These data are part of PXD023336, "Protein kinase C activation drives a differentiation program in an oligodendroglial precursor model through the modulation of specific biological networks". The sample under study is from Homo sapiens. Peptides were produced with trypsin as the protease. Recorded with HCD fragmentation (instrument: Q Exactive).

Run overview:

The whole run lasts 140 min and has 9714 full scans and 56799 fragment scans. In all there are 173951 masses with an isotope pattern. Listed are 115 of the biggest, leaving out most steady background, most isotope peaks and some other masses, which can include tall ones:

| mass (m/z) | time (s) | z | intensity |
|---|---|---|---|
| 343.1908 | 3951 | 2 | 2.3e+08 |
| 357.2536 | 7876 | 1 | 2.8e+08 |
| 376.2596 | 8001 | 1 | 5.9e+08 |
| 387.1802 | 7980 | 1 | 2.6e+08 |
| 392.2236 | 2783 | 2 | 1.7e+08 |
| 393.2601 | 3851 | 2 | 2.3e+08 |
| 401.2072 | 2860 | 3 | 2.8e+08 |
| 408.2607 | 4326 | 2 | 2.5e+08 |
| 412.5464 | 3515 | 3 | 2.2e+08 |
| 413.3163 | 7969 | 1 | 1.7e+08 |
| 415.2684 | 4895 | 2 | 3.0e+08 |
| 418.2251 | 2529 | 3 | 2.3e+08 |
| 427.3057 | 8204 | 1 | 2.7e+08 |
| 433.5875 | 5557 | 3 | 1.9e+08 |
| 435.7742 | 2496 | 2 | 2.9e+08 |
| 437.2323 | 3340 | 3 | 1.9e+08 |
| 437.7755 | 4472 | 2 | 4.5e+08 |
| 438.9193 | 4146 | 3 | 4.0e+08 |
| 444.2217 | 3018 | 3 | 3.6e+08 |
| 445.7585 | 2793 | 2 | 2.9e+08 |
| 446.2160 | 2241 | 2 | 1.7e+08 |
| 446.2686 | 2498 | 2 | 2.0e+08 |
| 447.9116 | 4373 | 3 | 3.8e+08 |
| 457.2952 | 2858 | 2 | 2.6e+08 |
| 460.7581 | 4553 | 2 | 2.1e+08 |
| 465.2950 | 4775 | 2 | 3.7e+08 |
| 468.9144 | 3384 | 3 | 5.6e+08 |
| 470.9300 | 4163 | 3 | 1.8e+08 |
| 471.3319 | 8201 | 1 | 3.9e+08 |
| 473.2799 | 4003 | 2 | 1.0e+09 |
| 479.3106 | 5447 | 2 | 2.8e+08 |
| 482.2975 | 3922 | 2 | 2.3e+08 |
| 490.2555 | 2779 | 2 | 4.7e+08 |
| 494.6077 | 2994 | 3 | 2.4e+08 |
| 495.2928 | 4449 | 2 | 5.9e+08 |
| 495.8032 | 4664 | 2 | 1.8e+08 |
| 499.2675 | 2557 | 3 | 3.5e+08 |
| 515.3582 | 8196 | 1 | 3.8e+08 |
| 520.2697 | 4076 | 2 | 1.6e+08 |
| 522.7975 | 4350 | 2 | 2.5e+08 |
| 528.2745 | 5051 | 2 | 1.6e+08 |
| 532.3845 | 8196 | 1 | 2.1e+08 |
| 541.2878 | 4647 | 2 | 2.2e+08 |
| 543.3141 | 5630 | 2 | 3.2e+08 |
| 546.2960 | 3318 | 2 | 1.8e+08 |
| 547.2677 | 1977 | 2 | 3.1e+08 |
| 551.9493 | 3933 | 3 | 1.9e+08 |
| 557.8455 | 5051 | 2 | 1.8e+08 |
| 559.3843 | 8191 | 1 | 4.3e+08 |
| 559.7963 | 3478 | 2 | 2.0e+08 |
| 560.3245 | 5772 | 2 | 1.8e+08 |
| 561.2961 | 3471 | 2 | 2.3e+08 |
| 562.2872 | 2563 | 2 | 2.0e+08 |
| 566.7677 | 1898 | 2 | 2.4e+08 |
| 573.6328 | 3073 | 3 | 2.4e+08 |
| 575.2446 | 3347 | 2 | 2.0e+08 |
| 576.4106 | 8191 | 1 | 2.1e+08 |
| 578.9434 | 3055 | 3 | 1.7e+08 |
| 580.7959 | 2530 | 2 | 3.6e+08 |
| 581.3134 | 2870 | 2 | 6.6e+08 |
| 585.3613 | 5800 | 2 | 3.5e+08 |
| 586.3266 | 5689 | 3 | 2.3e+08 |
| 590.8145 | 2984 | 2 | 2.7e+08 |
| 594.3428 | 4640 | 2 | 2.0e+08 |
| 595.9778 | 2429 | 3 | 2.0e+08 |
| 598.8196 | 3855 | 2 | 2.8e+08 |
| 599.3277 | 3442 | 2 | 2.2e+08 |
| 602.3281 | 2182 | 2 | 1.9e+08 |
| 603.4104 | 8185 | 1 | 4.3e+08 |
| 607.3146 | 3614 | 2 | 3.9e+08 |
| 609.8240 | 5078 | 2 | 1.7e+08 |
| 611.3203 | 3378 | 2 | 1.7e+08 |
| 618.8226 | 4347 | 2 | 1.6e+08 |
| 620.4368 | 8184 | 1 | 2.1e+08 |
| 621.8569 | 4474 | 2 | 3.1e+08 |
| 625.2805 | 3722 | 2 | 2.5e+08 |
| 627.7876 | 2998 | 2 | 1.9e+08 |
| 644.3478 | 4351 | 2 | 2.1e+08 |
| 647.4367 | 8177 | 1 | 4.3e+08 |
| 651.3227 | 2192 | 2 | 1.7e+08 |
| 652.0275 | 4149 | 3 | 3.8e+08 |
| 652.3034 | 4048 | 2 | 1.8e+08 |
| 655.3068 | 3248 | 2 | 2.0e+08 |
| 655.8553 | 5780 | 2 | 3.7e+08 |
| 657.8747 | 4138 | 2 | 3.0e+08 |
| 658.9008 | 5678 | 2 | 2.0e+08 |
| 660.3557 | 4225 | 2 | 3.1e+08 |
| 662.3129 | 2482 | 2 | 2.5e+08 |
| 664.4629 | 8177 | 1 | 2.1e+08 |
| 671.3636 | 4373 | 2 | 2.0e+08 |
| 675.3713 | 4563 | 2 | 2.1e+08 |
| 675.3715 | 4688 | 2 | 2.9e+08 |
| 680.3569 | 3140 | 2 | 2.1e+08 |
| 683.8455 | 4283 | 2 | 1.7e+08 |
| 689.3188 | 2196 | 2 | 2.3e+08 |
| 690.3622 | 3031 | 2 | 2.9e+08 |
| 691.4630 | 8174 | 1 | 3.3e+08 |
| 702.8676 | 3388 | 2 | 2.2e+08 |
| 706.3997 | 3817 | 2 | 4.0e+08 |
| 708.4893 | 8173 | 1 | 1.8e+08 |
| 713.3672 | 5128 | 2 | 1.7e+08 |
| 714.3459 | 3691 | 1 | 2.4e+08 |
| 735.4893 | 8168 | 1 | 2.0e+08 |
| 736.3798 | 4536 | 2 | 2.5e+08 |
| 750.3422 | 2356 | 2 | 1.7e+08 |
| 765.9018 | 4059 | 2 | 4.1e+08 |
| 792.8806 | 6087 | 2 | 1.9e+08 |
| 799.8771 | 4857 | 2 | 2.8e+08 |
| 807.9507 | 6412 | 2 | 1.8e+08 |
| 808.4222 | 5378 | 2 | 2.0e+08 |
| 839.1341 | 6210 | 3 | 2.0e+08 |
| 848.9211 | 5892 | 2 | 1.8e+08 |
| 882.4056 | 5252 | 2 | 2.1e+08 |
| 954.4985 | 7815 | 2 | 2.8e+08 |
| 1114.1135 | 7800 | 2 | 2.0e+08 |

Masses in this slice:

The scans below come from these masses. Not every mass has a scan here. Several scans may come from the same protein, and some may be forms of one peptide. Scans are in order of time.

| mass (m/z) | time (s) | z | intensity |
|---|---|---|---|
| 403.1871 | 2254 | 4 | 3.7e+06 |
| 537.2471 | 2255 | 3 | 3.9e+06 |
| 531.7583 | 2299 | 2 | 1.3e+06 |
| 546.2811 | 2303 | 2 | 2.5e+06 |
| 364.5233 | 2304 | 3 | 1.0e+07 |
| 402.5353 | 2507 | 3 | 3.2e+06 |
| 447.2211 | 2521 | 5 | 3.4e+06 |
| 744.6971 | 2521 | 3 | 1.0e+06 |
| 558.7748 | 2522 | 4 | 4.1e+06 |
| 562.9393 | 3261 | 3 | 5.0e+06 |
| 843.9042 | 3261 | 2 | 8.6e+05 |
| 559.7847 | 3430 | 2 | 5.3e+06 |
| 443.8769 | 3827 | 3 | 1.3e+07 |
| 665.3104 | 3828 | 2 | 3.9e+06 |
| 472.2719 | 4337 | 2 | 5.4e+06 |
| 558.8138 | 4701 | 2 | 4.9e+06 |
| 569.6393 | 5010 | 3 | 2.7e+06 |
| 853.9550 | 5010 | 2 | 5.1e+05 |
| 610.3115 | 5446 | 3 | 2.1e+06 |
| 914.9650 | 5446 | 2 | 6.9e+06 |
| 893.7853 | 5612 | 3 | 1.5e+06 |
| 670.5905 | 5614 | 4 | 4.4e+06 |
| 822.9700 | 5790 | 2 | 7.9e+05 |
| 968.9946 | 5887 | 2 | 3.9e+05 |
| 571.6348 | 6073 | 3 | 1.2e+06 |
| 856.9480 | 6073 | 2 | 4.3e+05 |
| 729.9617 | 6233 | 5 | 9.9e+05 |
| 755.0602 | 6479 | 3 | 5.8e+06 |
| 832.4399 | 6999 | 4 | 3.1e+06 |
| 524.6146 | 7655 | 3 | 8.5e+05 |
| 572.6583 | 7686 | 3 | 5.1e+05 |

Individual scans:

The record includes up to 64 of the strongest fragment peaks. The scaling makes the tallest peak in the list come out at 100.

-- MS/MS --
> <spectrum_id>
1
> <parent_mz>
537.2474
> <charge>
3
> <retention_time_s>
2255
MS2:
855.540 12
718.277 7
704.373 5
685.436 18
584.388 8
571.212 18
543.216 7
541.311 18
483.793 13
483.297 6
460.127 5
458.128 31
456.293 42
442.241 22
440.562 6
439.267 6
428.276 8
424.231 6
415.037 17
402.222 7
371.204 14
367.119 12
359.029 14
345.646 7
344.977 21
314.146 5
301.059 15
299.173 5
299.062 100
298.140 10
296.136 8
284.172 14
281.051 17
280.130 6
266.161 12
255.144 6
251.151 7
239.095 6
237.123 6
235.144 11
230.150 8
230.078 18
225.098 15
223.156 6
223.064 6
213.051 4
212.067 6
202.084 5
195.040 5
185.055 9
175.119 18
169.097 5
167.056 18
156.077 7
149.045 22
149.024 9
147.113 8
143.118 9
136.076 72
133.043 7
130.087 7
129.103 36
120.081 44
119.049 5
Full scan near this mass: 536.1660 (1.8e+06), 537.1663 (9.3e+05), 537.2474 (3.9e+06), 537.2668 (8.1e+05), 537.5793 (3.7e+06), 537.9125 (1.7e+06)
Explained peaks:
147.113 → y1 +K
284.172 → y2 +H
371.204 → y3 +S
442.241 → y4 +A
541.311 → y5 +V
704.373 → y6 +Y
458.128 → b3 +C[+57.0215]C[+57.0215]H
571.212 → b4 +L
718.277 → b5 +F
129.103 → y1-H2O
130.087 → y1-NH3
266.161 → y2-H2O
424.231 → y4-H2O
133.043 → a1
543.216 → a4
296.136 → internal ASH
120.081 → Imm-F
136.076 → Imm-Y
Best candidate: C[+57.0215]C[+57.0215]HLFSTYVASHK
Match probability: 99%
Alternative assignments: nothing close
From: Golgi resident protein GCP60 (ACBD3, Q9H3P7)

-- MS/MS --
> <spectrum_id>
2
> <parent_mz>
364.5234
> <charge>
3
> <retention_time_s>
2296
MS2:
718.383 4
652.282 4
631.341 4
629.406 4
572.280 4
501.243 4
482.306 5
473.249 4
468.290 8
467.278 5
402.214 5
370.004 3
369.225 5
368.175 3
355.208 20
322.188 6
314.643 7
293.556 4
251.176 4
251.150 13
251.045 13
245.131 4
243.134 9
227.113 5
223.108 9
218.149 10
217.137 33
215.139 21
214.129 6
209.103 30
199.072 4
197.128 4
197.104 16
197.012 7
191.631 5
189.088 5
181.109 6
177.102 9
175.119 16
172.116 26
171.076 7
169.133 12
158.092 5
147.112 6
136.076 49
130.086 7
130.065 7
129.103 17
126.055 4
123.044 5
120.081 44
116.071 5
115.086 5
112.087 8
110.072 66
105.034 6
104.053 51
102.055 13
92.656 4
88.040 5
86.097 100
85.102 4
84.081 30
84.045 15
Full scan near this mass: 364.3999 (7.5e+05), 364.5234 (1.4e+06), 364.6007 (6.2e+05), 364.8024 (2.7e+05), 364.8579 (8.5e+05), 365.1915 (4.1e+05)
Explained peaks:
147.112 → y1 +K
218.149 → y2 +A
355.208 → y3 +H
468.290 → y4 +L
718.383 → y6 +SY
245.131 → b2 +ML
129.103 → y1-H2O
130.086 → y1-NH3
217.137 → a2
181.109 → internal HA-CO
209.103 → internal HA
215.139 → internal LE-CO
243.134 → internal LE
251.150 → internal LH
322.188 → internal LHA
501.243 → internal SYLH
84.045 → Imm-E-H2O
84.081 → Imm-K-NH3
86.097 → Imm-L/I
102.055 → Imm-E
104.053 → Imm-M
110.072 → Imm-H
136.076 → Imm-Y
Best candidate: MLESYLHAK
Match probability: 99%
Alternative assignments: nothing close
From: Histone-arginine methyltransferase CARM1 (CARM1, Q86X55)

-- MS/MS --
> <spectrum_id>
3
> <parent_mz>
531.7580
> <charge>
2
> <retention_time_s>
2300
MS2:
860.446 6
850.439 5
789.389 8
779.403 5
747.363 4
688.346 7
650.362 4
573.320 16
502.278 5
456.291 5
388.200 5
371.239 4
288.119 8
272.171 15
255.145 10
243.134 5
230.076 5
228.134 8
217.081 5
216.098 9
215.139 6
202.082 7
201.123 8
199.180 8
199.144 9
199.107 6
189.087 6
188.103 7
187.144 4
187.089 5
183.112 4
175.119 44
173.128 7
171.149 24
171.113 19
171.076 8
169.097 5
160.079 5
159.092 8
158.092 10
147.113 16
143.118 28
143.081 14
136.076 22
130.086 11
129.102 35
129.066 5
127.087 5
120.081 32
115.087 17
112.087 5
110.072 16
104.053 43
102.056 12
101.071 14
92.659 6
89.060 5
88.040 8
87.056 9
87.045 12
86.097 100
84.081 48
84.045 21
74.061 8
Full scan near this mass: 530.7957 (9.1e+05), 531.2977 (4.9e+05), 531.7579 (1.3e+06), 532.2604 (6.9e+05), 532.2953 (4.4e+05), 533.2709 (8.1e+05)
Explained peaks:
175.119 → y1 +R
272.171 → y2 +P
371.239 → y3 +V
502.278 → y4 +M
573.320 → y5 +A
688.346 → y6 +D
789.389 → y7 +T
143.081 → b2 +AA
158.092 → y1-NH3
255.145 → y2-NH3
115.087 → a2
288.119 → internal TDA
74.061 → Imm-T
88.040 → Imm-D
104.053 → Imm-M
112.087 → Imm-R-NH3
Best candidate: AAMTDAMVPR
Match probability: 99%
Alternative assignments: nothing close
From: Ankycorbin (RAI14, Q9P0K7)

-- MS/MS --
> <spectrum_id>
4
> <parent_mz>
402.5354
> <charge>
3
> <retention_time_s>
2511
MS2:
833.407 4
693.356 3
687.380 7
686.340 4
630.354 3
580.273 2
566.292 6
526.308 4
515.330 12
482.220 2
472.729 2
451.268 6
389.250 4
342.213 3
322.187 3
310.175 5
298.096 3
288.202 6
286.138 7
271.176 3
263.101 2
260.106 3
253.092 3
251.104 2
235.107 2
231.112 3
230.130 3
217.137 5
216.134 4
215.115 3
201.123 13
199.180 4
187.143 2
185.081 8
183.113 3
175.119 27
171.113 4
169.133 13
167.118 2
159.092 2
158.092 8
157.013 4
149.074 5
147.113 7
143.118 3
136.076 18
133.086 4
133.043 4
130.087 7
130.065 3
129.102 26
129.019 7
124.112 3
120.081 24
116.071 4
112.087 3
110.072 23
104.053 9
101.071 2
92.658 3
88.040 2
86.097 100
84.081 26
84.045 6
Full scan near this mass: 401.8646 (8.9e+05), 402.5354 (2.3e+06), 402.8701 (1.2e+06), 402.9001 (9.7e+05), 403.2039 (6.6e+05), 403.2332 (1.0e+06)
Explained peaks:
175.119 → y1 +R
288.202 → y2 +L
389.250 → y3 +T
526.308 → y4 +H
686.340 → y5 +C[+57.0215]
833.407 → y6 +F
158.092 → y1-NH3
271.176 → y2-NH3
217.137 → a2
260.106 → internal MQ
298.096 → internal C[+57.0215]H
84.045 → Imm-Q-NH3
86.097 → Imm-L/I
101.071 → Imm-Q
104.053 → Imm-M
110.072 → Imm-H
112.087 → Imm-R-NH3
120.081 → Imm-F
133.043 → Imm-C(cam)
Best candidate: IMQFC[+57.0215]HTLR
Match probability: 99%
Alternative assignments: nothing close
From: FH1/FH2 domain-containing protein 1 (FHOD1, Q9Y613)

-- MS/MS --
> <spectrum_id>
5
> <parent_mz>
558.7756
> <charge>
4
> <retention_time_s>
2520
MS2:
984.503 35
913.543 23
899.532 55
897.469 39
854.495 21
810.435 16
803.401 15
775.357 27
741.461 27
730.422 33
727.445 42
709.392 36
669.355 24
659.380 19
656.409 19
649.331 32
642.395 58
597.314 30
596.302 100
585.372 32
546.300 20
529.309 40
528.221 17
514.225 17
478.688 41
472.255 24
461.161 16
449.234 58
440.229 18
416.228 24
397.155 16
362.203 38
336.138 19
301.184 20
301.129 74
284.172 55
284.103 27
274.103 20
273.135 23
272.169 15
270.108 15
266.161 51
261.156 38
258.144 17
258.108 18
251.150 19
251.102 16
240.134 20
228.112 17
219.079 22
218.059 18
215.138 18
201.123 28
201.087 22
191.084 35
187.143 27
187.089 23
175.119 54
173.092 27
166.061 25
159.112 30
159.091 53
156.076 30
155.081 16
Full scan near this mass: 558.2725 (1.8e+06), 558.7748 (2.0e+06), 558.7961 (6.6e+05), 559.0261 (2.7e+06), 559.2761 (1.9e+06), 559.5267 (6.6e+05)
Explained peaks:
284.172 → y2 +HK
854.495 → y7
301.129 → b2 +YH
461.161 → b3 +C[+57.0215]
478.688 → b8++
528.221 → b9++ +V
266.161 → y2-H2O
273.135 → a2
159.091 → Imm-W
Best candidate: YHC[+57.0215]THEAGVHSVGLTWIHK
Match probability: 90%
Alternative assignments: nothing close
From: Nuclear pore complex protein Nup88 (NUP88, Q99567)
Probably co-isolated: MSSTIFSTGGK, 2+, precursor 558.27. Ions: b2 219.079, y3 261.156, y4 362.203, y5 449.234, y6 596.302, y7 709.392, y8 810.435, y9 897.469, y10 984.503

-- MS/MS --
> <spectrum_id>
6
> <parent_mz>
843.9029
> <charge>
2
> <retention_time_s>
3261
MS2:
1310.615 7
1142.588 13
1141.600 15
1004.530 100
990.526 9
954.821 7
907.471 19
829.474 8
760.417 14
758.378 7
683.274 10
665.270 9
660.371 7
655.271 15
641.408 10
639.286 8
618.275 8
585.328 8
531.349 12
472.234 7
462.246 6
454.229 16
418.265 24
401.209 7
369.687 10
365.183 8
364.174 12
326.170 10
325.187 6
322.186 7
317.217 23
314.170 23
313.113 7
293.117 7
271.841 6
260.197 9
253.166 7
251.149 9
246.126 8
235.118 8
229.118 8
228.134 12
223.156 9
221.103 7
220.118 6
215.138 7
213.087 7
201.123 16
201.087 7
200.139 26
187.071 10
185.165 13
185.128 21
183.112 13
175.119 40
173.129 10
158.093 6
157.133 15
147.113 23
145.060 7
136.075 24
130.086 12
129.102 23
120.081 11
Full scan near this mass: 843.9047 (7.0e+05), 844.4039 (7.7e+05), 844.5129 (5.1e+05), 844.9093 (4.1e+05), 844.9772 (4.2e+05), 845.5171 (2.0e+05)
Explained peaks:
175.119 → y1 +R
760.417 → y7
907.471 → y8 +F
1004.530 → y9 +P
1141.600 → y10 +H
145.060 → b2 +SG
683.274 → b7
158.093 → y1-NH3
313.113 → b4-H2O
665.270 → b7-H2O
120.081 → Imm-F
Best candidate: SGEGSQHPFGAMNIVR
Match probability: 90%
Alternative assignments: nothing close
From: Protein Hikeshi (HIKESHI, Q53FT3)

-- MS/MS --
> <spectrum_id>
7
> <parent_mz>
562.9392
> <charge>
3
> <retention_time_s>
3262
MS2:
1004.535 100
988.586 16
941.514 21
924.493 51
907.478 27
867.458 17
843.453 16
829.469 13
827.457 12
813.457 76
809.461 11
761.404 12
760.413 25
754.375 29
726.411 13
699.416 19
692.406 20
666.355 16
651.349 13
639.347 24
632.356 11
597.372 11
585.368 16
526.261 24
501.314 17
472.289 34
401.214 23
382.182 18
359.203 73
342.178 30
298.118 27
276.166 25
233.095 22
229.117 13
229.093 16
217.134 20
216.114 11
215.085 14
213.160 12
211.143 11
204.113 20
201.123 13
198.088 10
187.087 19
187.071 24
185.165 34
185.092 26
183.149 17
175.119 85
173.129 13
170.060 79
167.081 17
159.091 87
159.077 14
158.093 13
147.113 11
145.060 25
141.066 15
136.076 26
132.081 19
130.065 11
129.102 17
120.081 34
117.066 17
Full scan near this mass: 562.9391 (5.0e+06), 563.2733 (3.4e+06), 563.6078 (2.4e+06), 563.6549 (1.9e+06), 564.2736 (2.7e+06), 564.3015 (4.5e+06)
Same neutral mass as scan 6, at another charge and at about the same time. Shared peaks include that scan's b2, y1, y7, y8 and y9.
Explained peaks:
175.119 → y1 +R
501.314 → y4 +NIV
632.356 → y5 +M
760.413 → y7 +GA
907.478 → y8 +F
1004.535 → y9 +P
145.060 → b2 +SG
158.093 → y1-NH3
117.066 → a2
120.081 → Imm-F
Best candidate: SGEGSQHPFGAMNIVR
Match probability: 90%
Alternative assignments: nothing close
From: Protein Hikeshi (HIKESHI, Q53FT3)

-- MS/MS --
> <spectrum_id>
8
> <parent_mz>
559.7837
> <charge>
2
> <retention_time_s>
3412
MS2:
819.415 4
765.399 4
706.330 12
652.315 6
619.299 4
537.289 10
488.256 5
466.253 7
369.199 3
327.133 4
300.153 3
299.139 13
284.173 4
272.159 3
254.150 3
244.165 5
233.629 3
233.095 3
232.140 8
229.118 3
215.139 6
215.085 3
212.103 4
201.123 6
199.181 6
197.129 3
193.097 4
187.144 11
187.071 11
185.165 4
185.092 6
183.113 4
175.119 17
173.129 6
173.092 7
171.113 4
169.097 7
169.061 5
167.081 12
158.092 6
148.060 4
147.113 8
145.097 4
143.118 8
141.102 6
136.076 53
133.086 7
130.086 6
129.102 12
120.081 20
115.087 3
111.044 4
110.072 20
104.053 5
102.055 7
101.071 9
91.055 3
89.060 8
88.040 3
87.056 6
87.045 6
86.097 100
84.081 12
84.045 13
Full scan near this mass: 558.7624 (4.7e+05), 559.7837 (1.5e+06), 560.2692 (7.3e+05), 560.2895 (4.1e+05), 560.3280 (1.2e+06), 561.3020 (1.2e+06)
Explained peaks:
175.119 → y1 +R
232.140 → y2 +G
488.256 → y5 +ANA
619.299 → y6 +M
706.330 → y7 +S
819.415 → y8 +L
187.071 → b2 +EG
300.153 → b3 +L
158.092 → y1-NH3
169.061 → b2-H2O
102.055 → a1
272.159 → a3
84.045 → Imm-E-H2O
86.097 → Imm-L/I
87.056 → Imm-N
104.053 → Imm-M
Best candidate: EGLLSMANAGR
Match probability: 99%
Alternative assignments: nothing close
From: Peptidyl-prolyl cis-trans isomerase D (PPID, Q08752)

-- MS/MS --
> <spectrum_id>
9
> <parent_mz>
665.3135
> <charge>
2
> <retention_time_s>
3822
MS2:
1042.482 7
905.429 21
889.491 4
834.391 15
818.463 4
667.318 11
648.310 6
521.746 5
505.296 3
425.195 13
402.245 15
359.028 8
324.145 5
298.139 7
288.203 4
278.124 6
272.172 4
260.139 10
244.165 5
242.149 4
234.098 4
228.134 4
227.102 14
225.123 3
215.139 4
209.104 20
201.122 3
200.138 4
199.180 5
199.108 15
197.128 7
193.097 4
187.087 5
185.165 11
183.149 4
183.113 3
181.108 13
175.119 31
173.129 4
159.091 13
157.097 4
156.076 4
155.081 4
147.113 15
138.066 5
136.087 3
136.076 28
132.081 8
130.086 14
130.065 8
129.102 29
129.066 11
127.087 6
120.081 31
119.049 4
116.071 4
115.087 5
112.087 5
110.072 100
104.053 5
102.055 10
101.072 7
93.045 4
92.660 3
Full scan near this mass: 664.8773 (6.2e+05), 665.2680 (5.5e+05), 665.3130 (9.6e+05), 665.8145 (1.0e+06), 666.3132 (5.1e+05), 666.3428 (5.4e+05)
Explained peaks:
175.119 → y1 +R
288.203 → y2 +I
402.245 → y3 +N
648.310 → y5 +MD
834.391 → y6 +W
905.429 → y7 +A
1042.482 → y8 +H
521.746 → y8++
425.195 → b3 +TWH
260.139 → a2
104.053 → Imm-M
110.072 → Imm-H
112.087 → Imm-R-NH3
159.091 → Imm-W
Best candidate: TWHAWMDNIR
Match probability: 99%
Alternative assignments: nothing close
From: Valine--tRNA ligase (VARS1, P26640)

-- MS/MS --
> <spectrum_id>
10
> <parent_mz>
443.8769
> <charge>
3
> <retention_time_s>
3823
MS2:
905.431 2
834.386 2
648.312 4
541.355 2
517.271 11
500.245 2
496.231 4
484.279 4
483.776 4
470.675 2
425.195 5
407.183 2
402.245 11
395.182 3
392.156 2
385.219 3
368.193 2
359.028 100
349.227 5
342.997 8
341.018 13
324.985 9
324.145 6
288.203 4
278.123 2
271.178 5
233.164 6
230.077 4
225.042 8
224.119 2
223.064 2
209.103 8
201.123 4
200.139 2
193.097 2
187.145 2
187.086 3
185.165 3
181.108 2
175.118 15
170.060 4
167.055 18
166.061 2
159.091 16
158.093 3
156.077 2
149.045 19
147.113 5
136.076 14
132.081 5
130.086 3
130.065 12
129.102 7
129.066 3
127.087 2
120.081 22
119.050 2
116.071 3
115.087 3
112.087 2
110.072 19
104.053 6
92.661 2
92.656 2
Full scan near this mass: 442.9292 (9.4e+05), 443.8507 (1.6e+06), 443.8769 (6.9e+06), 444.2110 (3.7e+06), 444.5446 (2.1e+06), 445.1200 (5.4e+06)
The same neutral mass as scan 9, in a different charge state and at about the same time. Recurring here: that scan's b3, y1, y2, y3, y5, y6 and y7.
Explained peaks:
175.118 → y1 +R
288.203 → y2 +I
402.245 → y3 +N
517.271 → y4 +D
648.312 → y5 +M
834.386 → y6 +W
905.431 → y7 +A
425.195 → b3 +TWH
496.231 → b4 +A
407.183 → b6++ +WM
158.093 → y1-NH3
271.178 → y2-NH3
385.219 → y3-NH3
500.245 → y4-NH3
395.182 → internal WHA
104.053 → Imm-M
110.072 → Imm-H
112.087 → Imm-R-NH3
159.091 → Imm-W
Best candidate: TWHAWMDNIR
Match probability: 99%
Alternative assignments: nothing close
From: Valine--tRNA ligase (VARS1, P26640)

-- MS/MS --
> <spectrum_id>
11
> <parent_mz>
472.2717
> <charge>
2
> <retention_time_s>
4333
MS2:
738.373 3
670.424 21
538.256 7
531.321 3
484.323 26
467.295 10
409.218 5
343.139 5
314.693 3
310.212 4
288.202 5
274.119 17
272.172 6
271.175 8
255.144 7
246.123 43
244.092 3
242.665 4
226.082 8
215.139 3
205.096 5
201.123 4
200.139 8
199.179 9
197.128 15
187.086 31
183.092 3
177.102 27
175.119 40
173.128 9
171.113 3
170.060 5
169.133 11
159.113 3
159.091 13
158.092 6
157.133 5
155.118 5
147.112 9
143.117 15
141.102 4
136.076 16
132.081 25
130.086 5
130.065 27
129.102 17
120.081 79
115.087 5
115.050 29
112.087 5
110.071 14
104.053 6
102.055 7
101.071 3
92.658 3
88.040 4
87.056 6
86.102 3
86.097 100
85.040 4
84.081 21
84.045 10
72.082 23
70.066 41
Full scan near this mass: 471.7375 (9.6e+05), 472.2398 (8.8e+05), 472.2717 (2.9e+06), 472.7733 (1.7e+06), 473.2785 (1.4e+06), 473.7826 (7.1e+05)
Explained peaks:
175.119 → y1 +R
288.202 → y2 +I
484.323 → y4 +PV
242.665 → y4++
670.424 → y6 +SV
274.119 → b2 +SW
158.092 → y1-NH3
271.175 → y2-NH3
467.295 → y4-NH3
343.139 → b3-H2O
246.123 → a2
169.133 → internal VP-CO
197.128 → internal VP
310.212 → internal PVI
70.066 → Imm-P
72.082 → Imm-V
86.097 → Imm-L/I
112.087 → Imm-R-NH3
159.091 → Imm-W
Best candidate: SWSVPVIR
Match probability: 98%
Alternative assignments: nothing close
From: DNA (cytosine-5)-methyltransferase 3A (DNMT3A, Q9Y6K1) (or a close relative)

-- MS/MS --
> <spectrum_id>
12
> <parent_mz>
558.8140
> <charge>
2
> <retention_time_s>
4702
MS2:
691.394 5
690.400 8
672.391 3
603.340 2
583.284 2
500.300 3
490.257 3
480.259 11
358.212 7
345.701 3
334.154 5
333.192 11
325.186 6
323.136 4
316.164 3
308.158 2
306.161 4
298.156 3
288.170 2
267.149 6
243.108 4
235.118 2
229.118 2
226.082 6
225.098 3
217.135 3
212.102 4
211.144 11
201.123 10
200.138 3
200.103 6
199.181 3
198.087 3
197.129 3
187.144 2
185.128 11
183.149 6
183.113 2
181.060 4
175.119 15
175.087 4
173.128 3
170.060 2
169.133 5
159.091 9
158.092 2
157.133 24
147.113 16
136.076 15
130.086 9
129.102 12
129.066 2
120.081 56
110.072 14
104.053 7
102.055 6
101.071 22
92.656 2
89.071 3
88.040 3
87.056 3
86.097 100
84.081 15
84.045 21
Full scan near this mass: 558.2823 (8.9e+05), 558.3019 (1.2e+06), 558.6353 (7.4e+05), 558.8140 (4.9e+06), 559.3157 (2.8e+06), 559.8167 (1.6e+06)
Explained peaks:
147.113 → y1 +K
333.192 → y2 +W
480.259 → y3 +F
690.400 → y5 +PL
345.701 → y5++
185.128 → b2 +LA
129.102 → y1-H2O
130.086 → y1-NH3
316.164 → y2-NH3
157.133 → a2
183.149 → internal PL-CO
200.103 → internal AQ
211.144 → internal PL
212.102 → internal NP
243.108 → internal QN
306.161 → internal FW-CO
325.186 → internal NPL
334.154 → internal FW
358.212 → internal PLF
84.045 → Imm-Q-NH3
84.081 → Imm-K-NH3
86.097 → Imm-L/I
87.056 → Imm-N
101.071 → Imm-Q
120.081 → Imm-F
159.091 → Imm-W
Best candidate: LAQNPLFWK
Match probability: 99%
Alternative assignments: nothing close
From: Protein Hikeshi (HIKESHI, Q53FT3)

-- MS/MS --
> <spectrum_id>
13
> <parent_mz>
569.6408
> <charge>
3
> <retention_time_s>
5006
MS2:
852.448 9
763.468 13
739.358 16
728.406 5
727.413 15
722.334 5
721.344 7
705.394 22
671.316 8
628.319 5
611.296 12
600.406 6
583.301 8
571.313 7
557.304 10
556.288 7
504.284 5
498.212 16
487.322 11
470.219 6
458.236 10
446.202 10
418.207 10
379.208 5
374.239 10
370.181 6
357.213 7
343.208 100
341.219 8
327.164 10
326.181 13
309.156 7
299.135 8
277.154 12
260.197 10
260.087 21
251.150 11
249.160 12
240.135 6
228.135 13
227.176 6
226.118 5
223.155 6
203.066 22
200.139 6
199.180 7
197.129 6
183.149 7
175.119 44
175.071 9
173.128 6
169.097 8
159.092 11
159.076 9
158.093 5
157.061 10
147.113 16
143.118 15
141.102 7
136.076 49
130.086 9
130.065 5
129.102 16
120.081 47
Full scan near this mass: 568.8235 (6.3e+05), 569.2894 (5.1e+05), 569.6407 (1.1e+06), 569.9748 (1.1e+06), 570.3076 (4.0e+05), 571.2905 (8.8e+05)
Explained peaks:
175.119 → y1 +R
343.208 → y3 +PA
458.236 → y4 +D
557.304 → y5 +V
727.413 → y7 +GL
498.212 → b4
611.296 → b5 +L
739.358 → b6 +Q
370.181 → b6++
852.448 → b7 +L
158.093 → y1-NH3
326.181 → y3-NH3
721.344 → b6-H2O
722.334 → b6-NH3
418.207 → b7-NH3++
470.219 → a4
583.301 → a5
379.208 → internal HLQ
Best candidate: C[+57.0215]SIHLQLQGLVDPAR
Match probability: 99%
Alternative assignments: nothing close
From: Valine--tRNA ligase (VARS1, P26640)
Probably co-isolated: SDGIYIINLK, 2+, precursor 568.32. Ions: y1 147.113, b2 203.066, b3 260.087, y2 260.197, y3 374.239, y4 487.322, y5 600.406, y6 763.468

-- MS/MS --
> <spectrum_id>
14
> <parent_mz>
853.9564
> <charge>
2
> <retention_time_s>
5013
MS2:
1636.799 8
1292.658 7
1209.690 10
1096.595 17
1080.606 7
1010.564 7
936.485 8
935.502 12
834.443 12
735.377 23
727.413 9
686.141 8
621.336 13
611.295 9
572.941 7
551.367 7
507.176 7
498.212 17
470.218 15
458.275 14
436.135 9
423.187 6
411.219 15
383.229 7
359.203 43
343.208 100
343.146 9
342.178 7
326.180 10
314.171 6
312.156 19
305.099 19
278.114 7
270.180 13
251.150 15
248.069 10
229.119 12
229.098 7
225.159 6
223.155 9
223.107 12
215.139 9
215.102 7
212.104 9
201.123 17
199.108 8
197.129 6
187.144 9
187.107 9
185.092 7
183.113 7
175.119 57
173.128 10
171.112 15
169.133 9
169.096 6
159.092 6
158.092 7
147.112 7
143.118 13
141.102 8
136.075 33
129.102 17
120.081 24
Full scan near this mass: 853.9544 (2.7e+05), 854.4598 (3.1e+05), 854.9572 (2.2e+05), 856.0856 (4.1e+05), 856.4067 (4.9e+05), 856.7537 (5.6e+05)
The same neutral mass as scan 13, at another charge and at about the same time. Shared peaks include scan 13's b4, b5, y1, y3 and y7.
Explained peaks:
175.119 → y1 +R
343.208 → y3 +PA
727.413 → y7
1209.690 → y11
248.069 → b2 +C[+57.0215]S
498.212 → b4 +IH
611.295 → b5 +L
158.092 → y1-NH3
326.180 → y3-NH3
343.146 → b3-H2O
470.218 → a4
270.180 → internal GLV
312.156 → internal VDP
Best candidate: C[+57.0215]SIHLQLQGLVDPAR
Match probability: 90%
Alternative assignments: nothing close
From: Valine--tRNA ligase (VARS1, P26640)

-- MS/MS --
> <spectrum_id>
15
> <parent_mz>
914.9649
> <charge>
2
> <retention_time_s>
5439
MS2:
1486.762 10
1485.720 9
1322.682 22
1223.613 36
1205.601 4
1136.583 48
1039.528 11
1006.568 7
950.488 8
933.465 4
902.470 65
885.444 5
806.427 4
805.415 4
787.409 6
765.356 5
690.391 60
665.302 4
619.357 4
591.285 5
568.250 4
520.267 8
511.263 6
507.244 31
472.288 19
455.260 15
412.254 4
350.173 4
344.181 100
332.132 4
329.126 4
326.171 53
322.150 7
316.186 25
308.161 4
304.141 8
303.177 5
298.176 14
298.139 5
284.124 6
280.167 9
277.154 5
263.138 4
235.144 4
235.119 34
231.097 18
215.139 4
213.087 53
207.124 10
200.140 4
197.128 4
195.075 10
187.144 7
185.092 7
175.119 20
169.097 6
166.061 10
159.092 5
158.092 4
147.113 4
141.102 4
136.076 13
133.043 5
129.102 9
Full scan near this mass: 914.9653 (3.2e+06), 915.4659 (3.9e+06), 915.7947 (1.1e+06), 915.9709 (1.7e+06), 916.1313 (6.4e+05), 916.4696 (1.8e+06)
Explained peaks:
175.119 → y1 +R
472.288 → y4 +PSL
619.357 → y5 +F
690.391 → y6 +A
805.415 → y7 +D
902.470 → y8 +P
1039.528 → y9 +H
520.267 → y9++
1136.583 → y10 +P
1223.613 → y11 +S
1322.682 → y12 +V
231.097 → b2 +[+42.0106]-ST
344.181 → b3 +L
507.244 → b4 +Y
158.092 → y1-NH3
455.260 → y4-NH3
787.409 → y7-H2O
885.444 → y8-NH3
511.263 → y9-H2O++
1205.601 → y11-H2O
213.087 → b2-H2O
326.171 → b3-H2O
316.186 → a3
185.092 → internal SP
187.144 → internal TL-CO
197.128 → internal TL-H2O
207.124 → internal PH-CO
215.139 → internal TL
235.119 → internal PH
235.144 → internal YV-CO
263.138 → internal YV
277.154 → internal LY
280.167 → internal PSL-H2O
284.124 → internal PDA
298.176 → internal PSL
304.141 → internal SPH-H2O
322.150 → internal SPH
350.173 → internal YVS
665.302 → internal PHPDAF
136.076 → Imm-Y
Best candidate: [+42.0106]-STLYVSPHPDAFPSLR
Match probability: 99%
Alternative assignments: nothing close
From: Valine--tRNA ligase (VARS1, P26640)

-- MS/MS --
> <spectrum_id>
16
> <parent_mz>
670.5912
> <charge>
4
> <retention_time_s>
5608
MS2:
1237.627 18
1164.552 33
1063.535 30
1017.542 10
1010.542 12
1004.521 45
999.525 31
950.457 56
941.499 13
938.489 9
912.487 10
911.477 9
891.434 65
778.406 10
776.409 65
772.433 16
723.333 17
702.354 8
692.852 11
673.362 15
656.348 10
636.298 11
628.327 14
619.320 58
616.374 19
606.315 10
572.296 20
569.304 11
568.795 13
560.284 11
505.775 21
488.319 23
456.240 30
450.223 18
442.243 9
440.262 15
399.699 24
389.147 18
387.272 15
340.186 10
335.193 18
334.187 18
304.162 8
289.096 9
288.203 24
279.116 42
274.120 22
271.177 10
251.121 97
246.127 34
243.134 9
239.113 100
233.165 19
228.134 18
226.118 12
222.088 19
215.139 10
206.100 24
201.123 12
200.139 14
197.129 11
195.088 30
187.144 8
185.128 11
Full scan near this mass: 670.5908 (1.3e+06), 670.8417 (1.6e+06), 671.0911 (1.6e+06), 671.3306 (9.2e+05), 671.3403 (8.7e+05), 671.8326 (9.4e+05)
Explained peaks:
288.203 → y2 +IR
387.272 → y3 +V
488.319 → y4 +T
616.374 → y5 +Q
776.409 → y6 +C[+57.0215]
891.434 → y7 +D
1004.521 → y8 +L
1164.552 → y9 +C[+57.0215]
239.113 → b2 +TH
572.296 → b5 +PVH
399.699 → b7++ +PE
911.477 → b8 +L
456.240 → b8++
1010.542 → b9 +V
505.775 → b9++
628.327 → b12++ +SGT
271.177 → y2-NH3
568.795 → b11-H2O++
1237.627 → b12-H2O
619.320 → b12-H2O++
692.852 → b13-H2O++
197.129 → internal PV
201.123 → internal TV
215.139 → internal EL-CO
243.134 → internal EL
246.127 → internal LC[+57.0215]-CO
274.120 → internal LC[+57.0215]
289.096 → internal C[+57.0215]Q
334.187 → internal HPV
340.186 → internal PEL
389.147 → internal C[+57.0215]LD
560.284 → internal PVHPE
912.487 → b8 13C
Best candidate: THPVHPELVSGTFLC[+57.0215]LDC[+57.0215]QTVIR
Match probability: 99%
Alternative assignments: nothing close
From: DNA replication licensing factor MCM6 (MCM6, Q14566)

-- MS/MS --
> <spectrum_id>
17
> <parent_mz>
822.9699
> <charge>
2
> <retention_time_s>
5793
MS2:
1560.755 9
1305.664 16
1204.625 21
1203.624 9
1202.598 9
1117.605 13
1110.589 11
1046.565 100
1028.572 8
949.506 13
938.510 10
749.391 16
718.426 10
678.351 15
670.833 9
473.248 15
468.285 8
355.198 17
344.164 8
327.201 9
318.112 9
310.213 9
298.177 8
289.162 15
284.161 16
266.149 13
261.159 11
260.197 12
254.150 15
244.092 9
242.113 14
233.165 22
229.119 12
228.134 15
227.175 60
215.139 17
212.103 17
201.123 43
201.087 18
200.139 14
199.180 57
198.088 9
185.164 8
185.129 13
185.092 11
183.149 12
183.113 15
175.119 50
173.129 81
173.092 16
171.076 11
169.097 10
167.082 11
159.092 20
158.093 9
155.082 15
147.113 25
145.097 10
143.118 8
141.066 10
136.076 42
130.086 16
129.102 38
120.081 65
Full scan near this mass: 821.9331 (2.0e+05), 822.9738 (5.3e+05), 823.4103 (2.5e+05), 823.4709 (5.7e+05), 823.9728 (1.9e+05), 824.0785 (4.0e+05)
Explained peaks:
175.119 → y1 +R
678.351 → y6
749.391 → y7 +A
949.506 → y9 +SL
1046.565 → y10 +P
1117.605 → y11 +A
1204.625 → y12 +S
1305.664 → y13 +T
227.175 → b2 +LL
158.093 → y1-NH3
473.248 → y4-NH3
199.180 → a2
298.177 → internal PSL
120.081 → Imm-F
Best candidate: LLLTSAPSLATSPAFR
Match probability: 99%
Alternative assignments: nothing close
From: Alpha-N-acetylglucosaminidase (NAGLU, P54802)

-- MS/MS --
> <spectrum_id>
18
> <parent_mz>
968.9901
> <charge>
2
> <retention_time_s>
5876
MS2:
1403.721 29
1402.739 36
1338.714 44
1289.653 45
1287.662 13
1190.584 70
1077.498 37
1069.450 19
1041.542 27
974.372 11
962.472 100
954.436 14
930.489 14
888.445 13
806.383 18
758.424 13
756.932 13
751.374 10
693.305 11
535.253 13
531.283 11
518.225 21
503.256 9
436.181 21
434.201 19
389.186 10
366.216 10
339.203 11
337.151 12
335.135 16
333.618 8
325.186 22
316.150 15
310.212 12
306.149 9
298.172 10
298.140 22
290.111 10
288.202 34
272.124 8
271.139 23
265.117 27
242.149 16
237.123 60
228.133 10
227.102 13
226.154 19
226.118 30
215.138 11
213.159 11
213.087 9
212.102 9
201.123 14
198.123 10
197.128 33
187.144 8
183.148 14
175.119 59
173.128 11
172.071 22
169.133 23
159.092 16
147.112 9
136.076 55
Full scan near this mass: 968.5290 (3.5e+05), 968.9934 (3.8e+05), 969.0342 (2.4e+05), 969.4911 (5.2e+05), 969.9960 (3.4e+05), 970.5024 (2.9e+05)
Explained peaks:
175.119 → y1 +R
693.305 → y5
806.383 → y6 +I
962.472 → y8 +GV
1077.498 → y9 +D
1190.584 → y10 +L
1289.653 → y11 +V
1402.739 → y12 +L
265.117 → b2 +TY
436.181 → b4 +GN
535.253 → b5 +V
518.225 → b5-NH3
237.123 → a2
172.071 → internal GN
213.159 → internal VL
242.149 → internal IQ
271.139 → internal GNV
272.124 → internal DGV
335.135 → internal YGN
434.201 → internal YGNV
136.076 → Imm-Y
Best candidate: TYGNVLVLDGVIQC[+57.0215]TER
Match probability: 99%
Alternative assignments: nothing close
From: Spermidine synthase (SRM, P19623)

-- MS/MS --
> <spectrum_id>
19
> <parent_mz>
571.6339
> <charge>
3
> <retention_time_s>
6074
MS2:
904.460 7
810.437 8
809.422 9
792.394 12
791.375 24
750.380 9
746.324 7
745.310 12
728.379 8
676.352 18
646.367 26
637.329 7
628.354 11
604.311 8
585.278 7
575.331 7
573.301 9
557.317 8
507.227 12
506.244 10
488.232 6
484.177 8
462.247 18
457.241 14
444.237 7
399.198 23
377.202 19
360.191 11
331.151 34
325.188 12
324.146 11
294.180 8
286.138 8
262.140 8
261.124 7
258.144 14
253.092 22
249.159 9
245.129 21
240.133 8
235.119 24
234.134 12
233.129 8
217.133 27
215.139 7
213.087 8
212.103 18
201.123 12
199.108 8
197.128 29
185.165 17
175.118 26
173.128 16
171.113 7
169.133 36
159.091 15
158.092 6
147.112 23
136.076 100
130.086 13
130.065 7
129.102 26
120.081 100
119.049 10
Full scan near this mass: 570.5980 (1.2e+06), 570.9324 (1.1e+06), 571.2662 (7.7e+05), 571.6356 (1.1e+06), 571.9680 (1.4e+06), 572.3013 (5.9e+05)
Explained peaks:
147.112 → y1 +K
377.202 → y3 +TE
506.244 → y4 +E
676.352 → y6 +GL
791.375 → y7 +D
904.460 → y8 +I
235.119 → b2 +HP
462.247 → b4 +NI
575.331 → b5 +L
646.367 → b6 +A
809.422 → b7 +Y
129.102 → y1-H2O
130.086 → y1-NH3
258.144 → y2-H2O
488.232 → y4-H2O
331.151 → b3-H2O
444.237 → b4-H2O
557.317 → b5-H2O
628.354 → b6-H2O
792.394 → b7-NH3
286.138 → internal IDG
325.188 → internal PNI
136.076 → Imm-Y
Best candidate: HPNILAYIDGLETEK
Match probability: 99%
Alternative assignments: nothing close
From: N-terminal kinase-like protein (SCYL1, Q96KG9)

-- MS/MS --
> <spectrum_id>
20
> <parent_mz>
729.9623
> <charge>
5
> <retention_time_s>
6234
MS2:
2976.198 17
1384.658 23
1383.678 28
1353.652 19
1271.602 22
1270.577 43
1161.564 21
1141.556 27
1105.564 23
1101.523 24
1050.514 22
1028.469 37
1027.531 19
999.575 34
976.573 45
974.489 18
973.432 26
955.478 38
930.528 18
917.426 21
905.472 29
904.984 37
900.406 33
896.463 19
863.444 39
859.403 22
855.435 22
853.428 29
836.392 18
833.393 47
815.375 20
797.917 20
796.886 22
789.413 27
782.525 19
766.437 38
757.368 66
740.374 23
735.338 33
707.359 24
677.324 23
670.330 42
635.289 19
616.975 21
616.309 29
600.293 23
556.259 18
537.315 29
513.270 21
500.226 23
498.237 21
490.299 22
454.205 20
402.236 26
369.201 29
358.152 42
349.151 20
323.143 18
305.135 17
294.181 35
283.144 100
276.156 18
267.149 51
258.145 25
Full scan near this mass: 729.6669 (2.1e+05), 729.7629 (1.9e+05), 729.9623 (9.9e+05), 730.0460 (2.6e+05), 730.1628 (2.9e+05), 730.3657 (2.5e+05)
Explained peaks:
369.201 → y3 +HGR
498.237 → y4 +E
900.406 → y7 +EC[+57.0215]L
1028.469 → y8 +Q
1141.556 → y9 +L
1270.577 → y10 +E
1383.678 → y11 +L
955.478 → y25+++
917.426 → b8-H2O
283.144 → a2
358.152 → internal WGN
Best candidate: YFWGNLPGMNRPLASTVNDKLELQEC[+57.0215]LEHGR picked at isotope +1
Match probability: 75%
Alternative assignments: YFWGNLPGMNRPLASTVN[+0.9840]DKLELQEC[+57.0215]LEHGR (10%)
The 1 Da shift has two readings: isotope or deamidation.
From: DNA (cytosine-5)-methyltransferase 3A (DNMT3A, Q9Y6K1)

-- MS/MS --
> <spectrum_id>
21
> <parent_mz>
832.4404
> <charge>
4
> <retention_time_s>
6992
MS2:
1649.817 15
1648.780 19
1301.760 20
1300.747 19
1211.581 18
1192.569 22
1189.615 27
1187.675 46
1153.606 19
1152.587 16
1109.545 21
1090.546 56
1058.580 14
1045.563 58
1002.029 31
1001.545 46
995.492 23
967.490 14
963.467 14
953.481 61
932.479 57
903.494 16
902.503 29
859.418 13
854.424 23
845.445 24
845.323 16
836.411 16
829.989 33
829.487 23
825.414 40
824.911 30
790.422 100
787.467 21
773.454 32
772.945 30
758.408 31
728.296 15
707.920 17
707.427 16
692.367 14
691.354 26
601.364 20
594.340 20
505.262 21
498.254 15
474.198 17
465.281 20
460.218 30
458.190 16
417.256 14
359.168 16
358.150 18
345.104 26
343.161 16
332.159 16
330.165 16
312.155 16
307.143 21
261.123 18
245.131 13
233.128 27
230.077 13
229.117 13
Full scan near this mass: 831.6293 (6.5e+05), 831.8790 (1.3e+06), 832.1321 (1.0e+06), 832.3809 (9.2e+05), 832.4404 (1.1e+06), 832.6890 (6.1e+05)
Explained peaks: nothing assigned
Best candidate: none found

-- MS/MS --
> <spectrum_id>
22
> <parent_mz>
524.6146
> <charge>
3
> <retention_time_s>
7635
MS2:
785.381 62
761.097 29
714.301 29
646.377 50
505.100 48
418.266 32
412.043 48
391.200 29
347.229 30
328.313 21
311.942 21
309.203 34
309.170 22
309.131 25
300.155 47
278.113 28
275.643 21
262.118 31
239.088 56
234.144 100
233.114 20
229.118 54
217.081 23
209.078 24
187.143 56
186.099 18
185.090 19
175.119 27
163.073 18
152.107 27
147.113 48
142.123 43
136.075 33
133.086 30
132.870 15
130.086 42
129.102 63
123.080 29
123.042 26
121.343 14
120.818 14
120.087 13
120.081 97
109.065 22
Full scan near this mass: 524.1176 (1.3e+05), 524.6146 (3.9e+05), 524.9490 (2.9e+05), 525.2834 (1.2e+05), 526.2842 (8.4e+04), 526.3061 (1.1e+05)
Explained peaks:
147.113 → y1 +K
234.144 → y2 +S
347.229 → y3 +L
229.118 → b2 +ID
129.102 → y1-H2O
130.086 → y1-NH3
120.081 → Imm-F
Best candidate: IDDLHDFRRGLSK
Match probability: 90%
Alternative assignments: nothing close
From: Homer protein homolog 2 (HOMER2, Q9NSB8)

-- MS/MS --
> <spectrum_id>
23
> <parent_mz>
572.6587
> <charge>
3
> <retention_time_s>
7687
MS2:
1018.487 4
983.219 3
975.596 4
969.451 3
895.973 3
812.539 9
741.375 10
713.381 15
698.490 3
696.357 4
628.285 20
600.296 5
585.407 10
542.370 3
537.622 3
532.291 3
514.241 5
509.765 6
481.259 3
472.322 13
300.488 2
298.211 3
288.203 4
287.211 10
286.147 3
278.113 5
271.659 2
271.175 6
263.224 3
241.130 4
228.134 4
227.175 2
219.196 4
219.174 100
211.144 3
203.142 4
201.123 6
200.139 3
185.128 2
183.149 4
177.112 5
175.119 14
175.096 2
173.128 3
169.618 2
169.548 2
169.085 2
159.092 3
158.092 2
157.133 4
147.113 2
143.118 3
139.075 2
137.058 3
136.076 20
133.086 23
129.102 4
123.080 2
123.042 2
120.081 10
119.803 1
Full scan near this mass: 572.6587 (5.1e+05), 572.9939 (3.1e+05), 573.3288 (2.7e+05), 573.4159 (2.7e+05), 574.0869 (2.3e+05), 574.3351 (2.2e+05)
Explained peaks:
175.119 → y1 +R
288.203 → y2 +I
472.322 → y4 +AI
585.407 → y5 +I
698.490 → y6 +L
812.539 → y7 +N
975.596 → y8 +Y
286.147 → b2 +RE
514.241 → b4 +PM
628.285 → b5 +N
741.375 → b6 +I
1018.487 → b8 +YN
158.092 → y1-NH3
271.175 → y2-NH3
298.211 → internal LIA
136.076 → Imm-Y
Best candidate: REPMNIYNLIAIIR
Match probability: 99%
Alternative assignments: nothing close
From: Protein bicaudal D homolog 2 (BICD2, Q8TD16)

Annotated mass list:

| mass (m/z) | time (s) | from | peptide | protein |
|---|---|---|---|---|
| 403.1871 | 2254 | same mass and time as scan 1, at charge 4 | C[+57.0215]C[+57.0215]HLFSTYVASHK | ACBD3 |
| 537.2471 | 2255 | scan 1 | C[+57.0215]C[+57.0215]HLFSTYVASHK | ACBD3 |
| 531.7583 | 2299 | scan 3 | AAMTDAMVPR | RAI14 |
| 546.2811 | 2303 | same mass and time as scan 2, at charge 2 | MLESYLHAK | CARM1 |
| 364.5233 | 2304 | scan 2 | MLESYLHAK | CARM1 |
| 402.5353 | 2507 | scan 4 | IMQFC[+57.0215]HTLR | FHOD1 |
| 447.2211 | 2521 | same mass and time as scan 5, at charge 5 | YHC[+57.0215]THEAGVHSVGLTWIHK | NUP88 |
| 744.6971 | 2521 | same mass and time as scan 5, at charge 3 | YHC[+57.0215]THEAGVHSVGLTWIHK | NUP88 |
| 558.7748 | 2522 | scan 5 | YHC[+57.0215]THEAGVHSVGLTWIHK | NUP88 |
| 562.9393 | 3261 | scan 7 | SGEGSQHPFGAMNIVR | HIKESHI |
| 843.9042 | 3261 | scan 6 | SGEGSQHPFGAMNIVR | HIKESHI |
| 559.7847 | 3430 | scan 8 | EGLLSMANAGR | PPID |
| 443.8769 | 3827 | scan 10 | TWHAWMDNIR | VARS1 |
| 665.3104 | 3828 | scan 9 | TWHAWMDNIR | VARS1 |
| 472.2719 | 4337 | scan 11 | SWSVPVIR | DNMT3A (or a close relative) |
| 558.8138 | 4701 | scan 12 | LAQNPLFWK | HIKESHI |
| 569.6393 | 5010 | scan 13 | C[+57.0215]SIHLQLQGLVDPAR | VARS1 |
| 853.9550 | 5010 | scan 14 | C[+57.0215]SIHLQLQGLVDPAR | VARS1 |
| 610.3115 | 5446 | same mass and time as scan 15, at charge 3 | [+42.0106]-STLYVSPHPDAFPSLR | VARS1 |
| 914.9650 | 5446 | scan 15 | [+42.0106]-STLYVSPHPDAFPSLR | VARS1 |
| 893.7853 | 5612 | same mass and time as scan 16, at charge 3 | THPVHPELVSGTFLC[+57.0215]LDC[+57.0215]QTVIR | MCM6 |
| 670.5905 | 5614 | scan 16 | THPVHPELVSGTFLC[+57.0215]LDC[+57.0215]QTVIR | MCM6 |
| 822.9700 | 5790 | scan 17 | LLLTSAPSLATSPAFR | NAGLU |
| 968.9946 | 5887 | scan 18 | TYGNVLVLDGVIQC[+57.0215]TER | SRM |
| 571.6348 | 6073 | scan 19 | HPNILAYIDGLETEK | SCYL1 |
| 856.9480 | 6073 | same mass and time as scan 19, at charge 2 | HPNILAYIDGLETEK | SCYL1 |
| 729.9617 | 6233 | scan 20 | YFWGNLPGMNRPLASTVNDKLELQEC[+57.0215]LEHGR picked at isotope +1 (uncertain) | DNMT3A |
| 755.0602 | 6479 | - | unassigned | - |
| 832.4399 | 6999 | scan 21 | unassigned | - |
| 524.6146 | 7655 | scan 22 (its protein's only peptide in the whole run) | IDDLHDFRRGLSK | HOMER2 (rests on one peptide) |
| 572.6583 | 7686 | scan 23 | REPMNIYNLIAIIR | BICD2 |

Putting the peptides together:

- Scans 6, 7 and 12: 2 peptides of Protein Hikeshi (HIKESHI, Q53FT3). These scans cover residues 89-104 and 188-196 of its 197 residues.
- Scans 9, 10, 13, 14 and 15: 3 peptides of Valine--tRNA ligase (VARS1, P26640). These scans cover residues 2-17, 708-717 and 1185-1199 of its 1264 residues.
- Scans 11 and 20: 2 peptides of DNA (cytosine-5)-methyltransferase 3A (DNMT3A, Q9Y6K1). These scans cover residues 793-823 and 892-899 of its 912 residues. 1 of the peptides could also come from a close relative.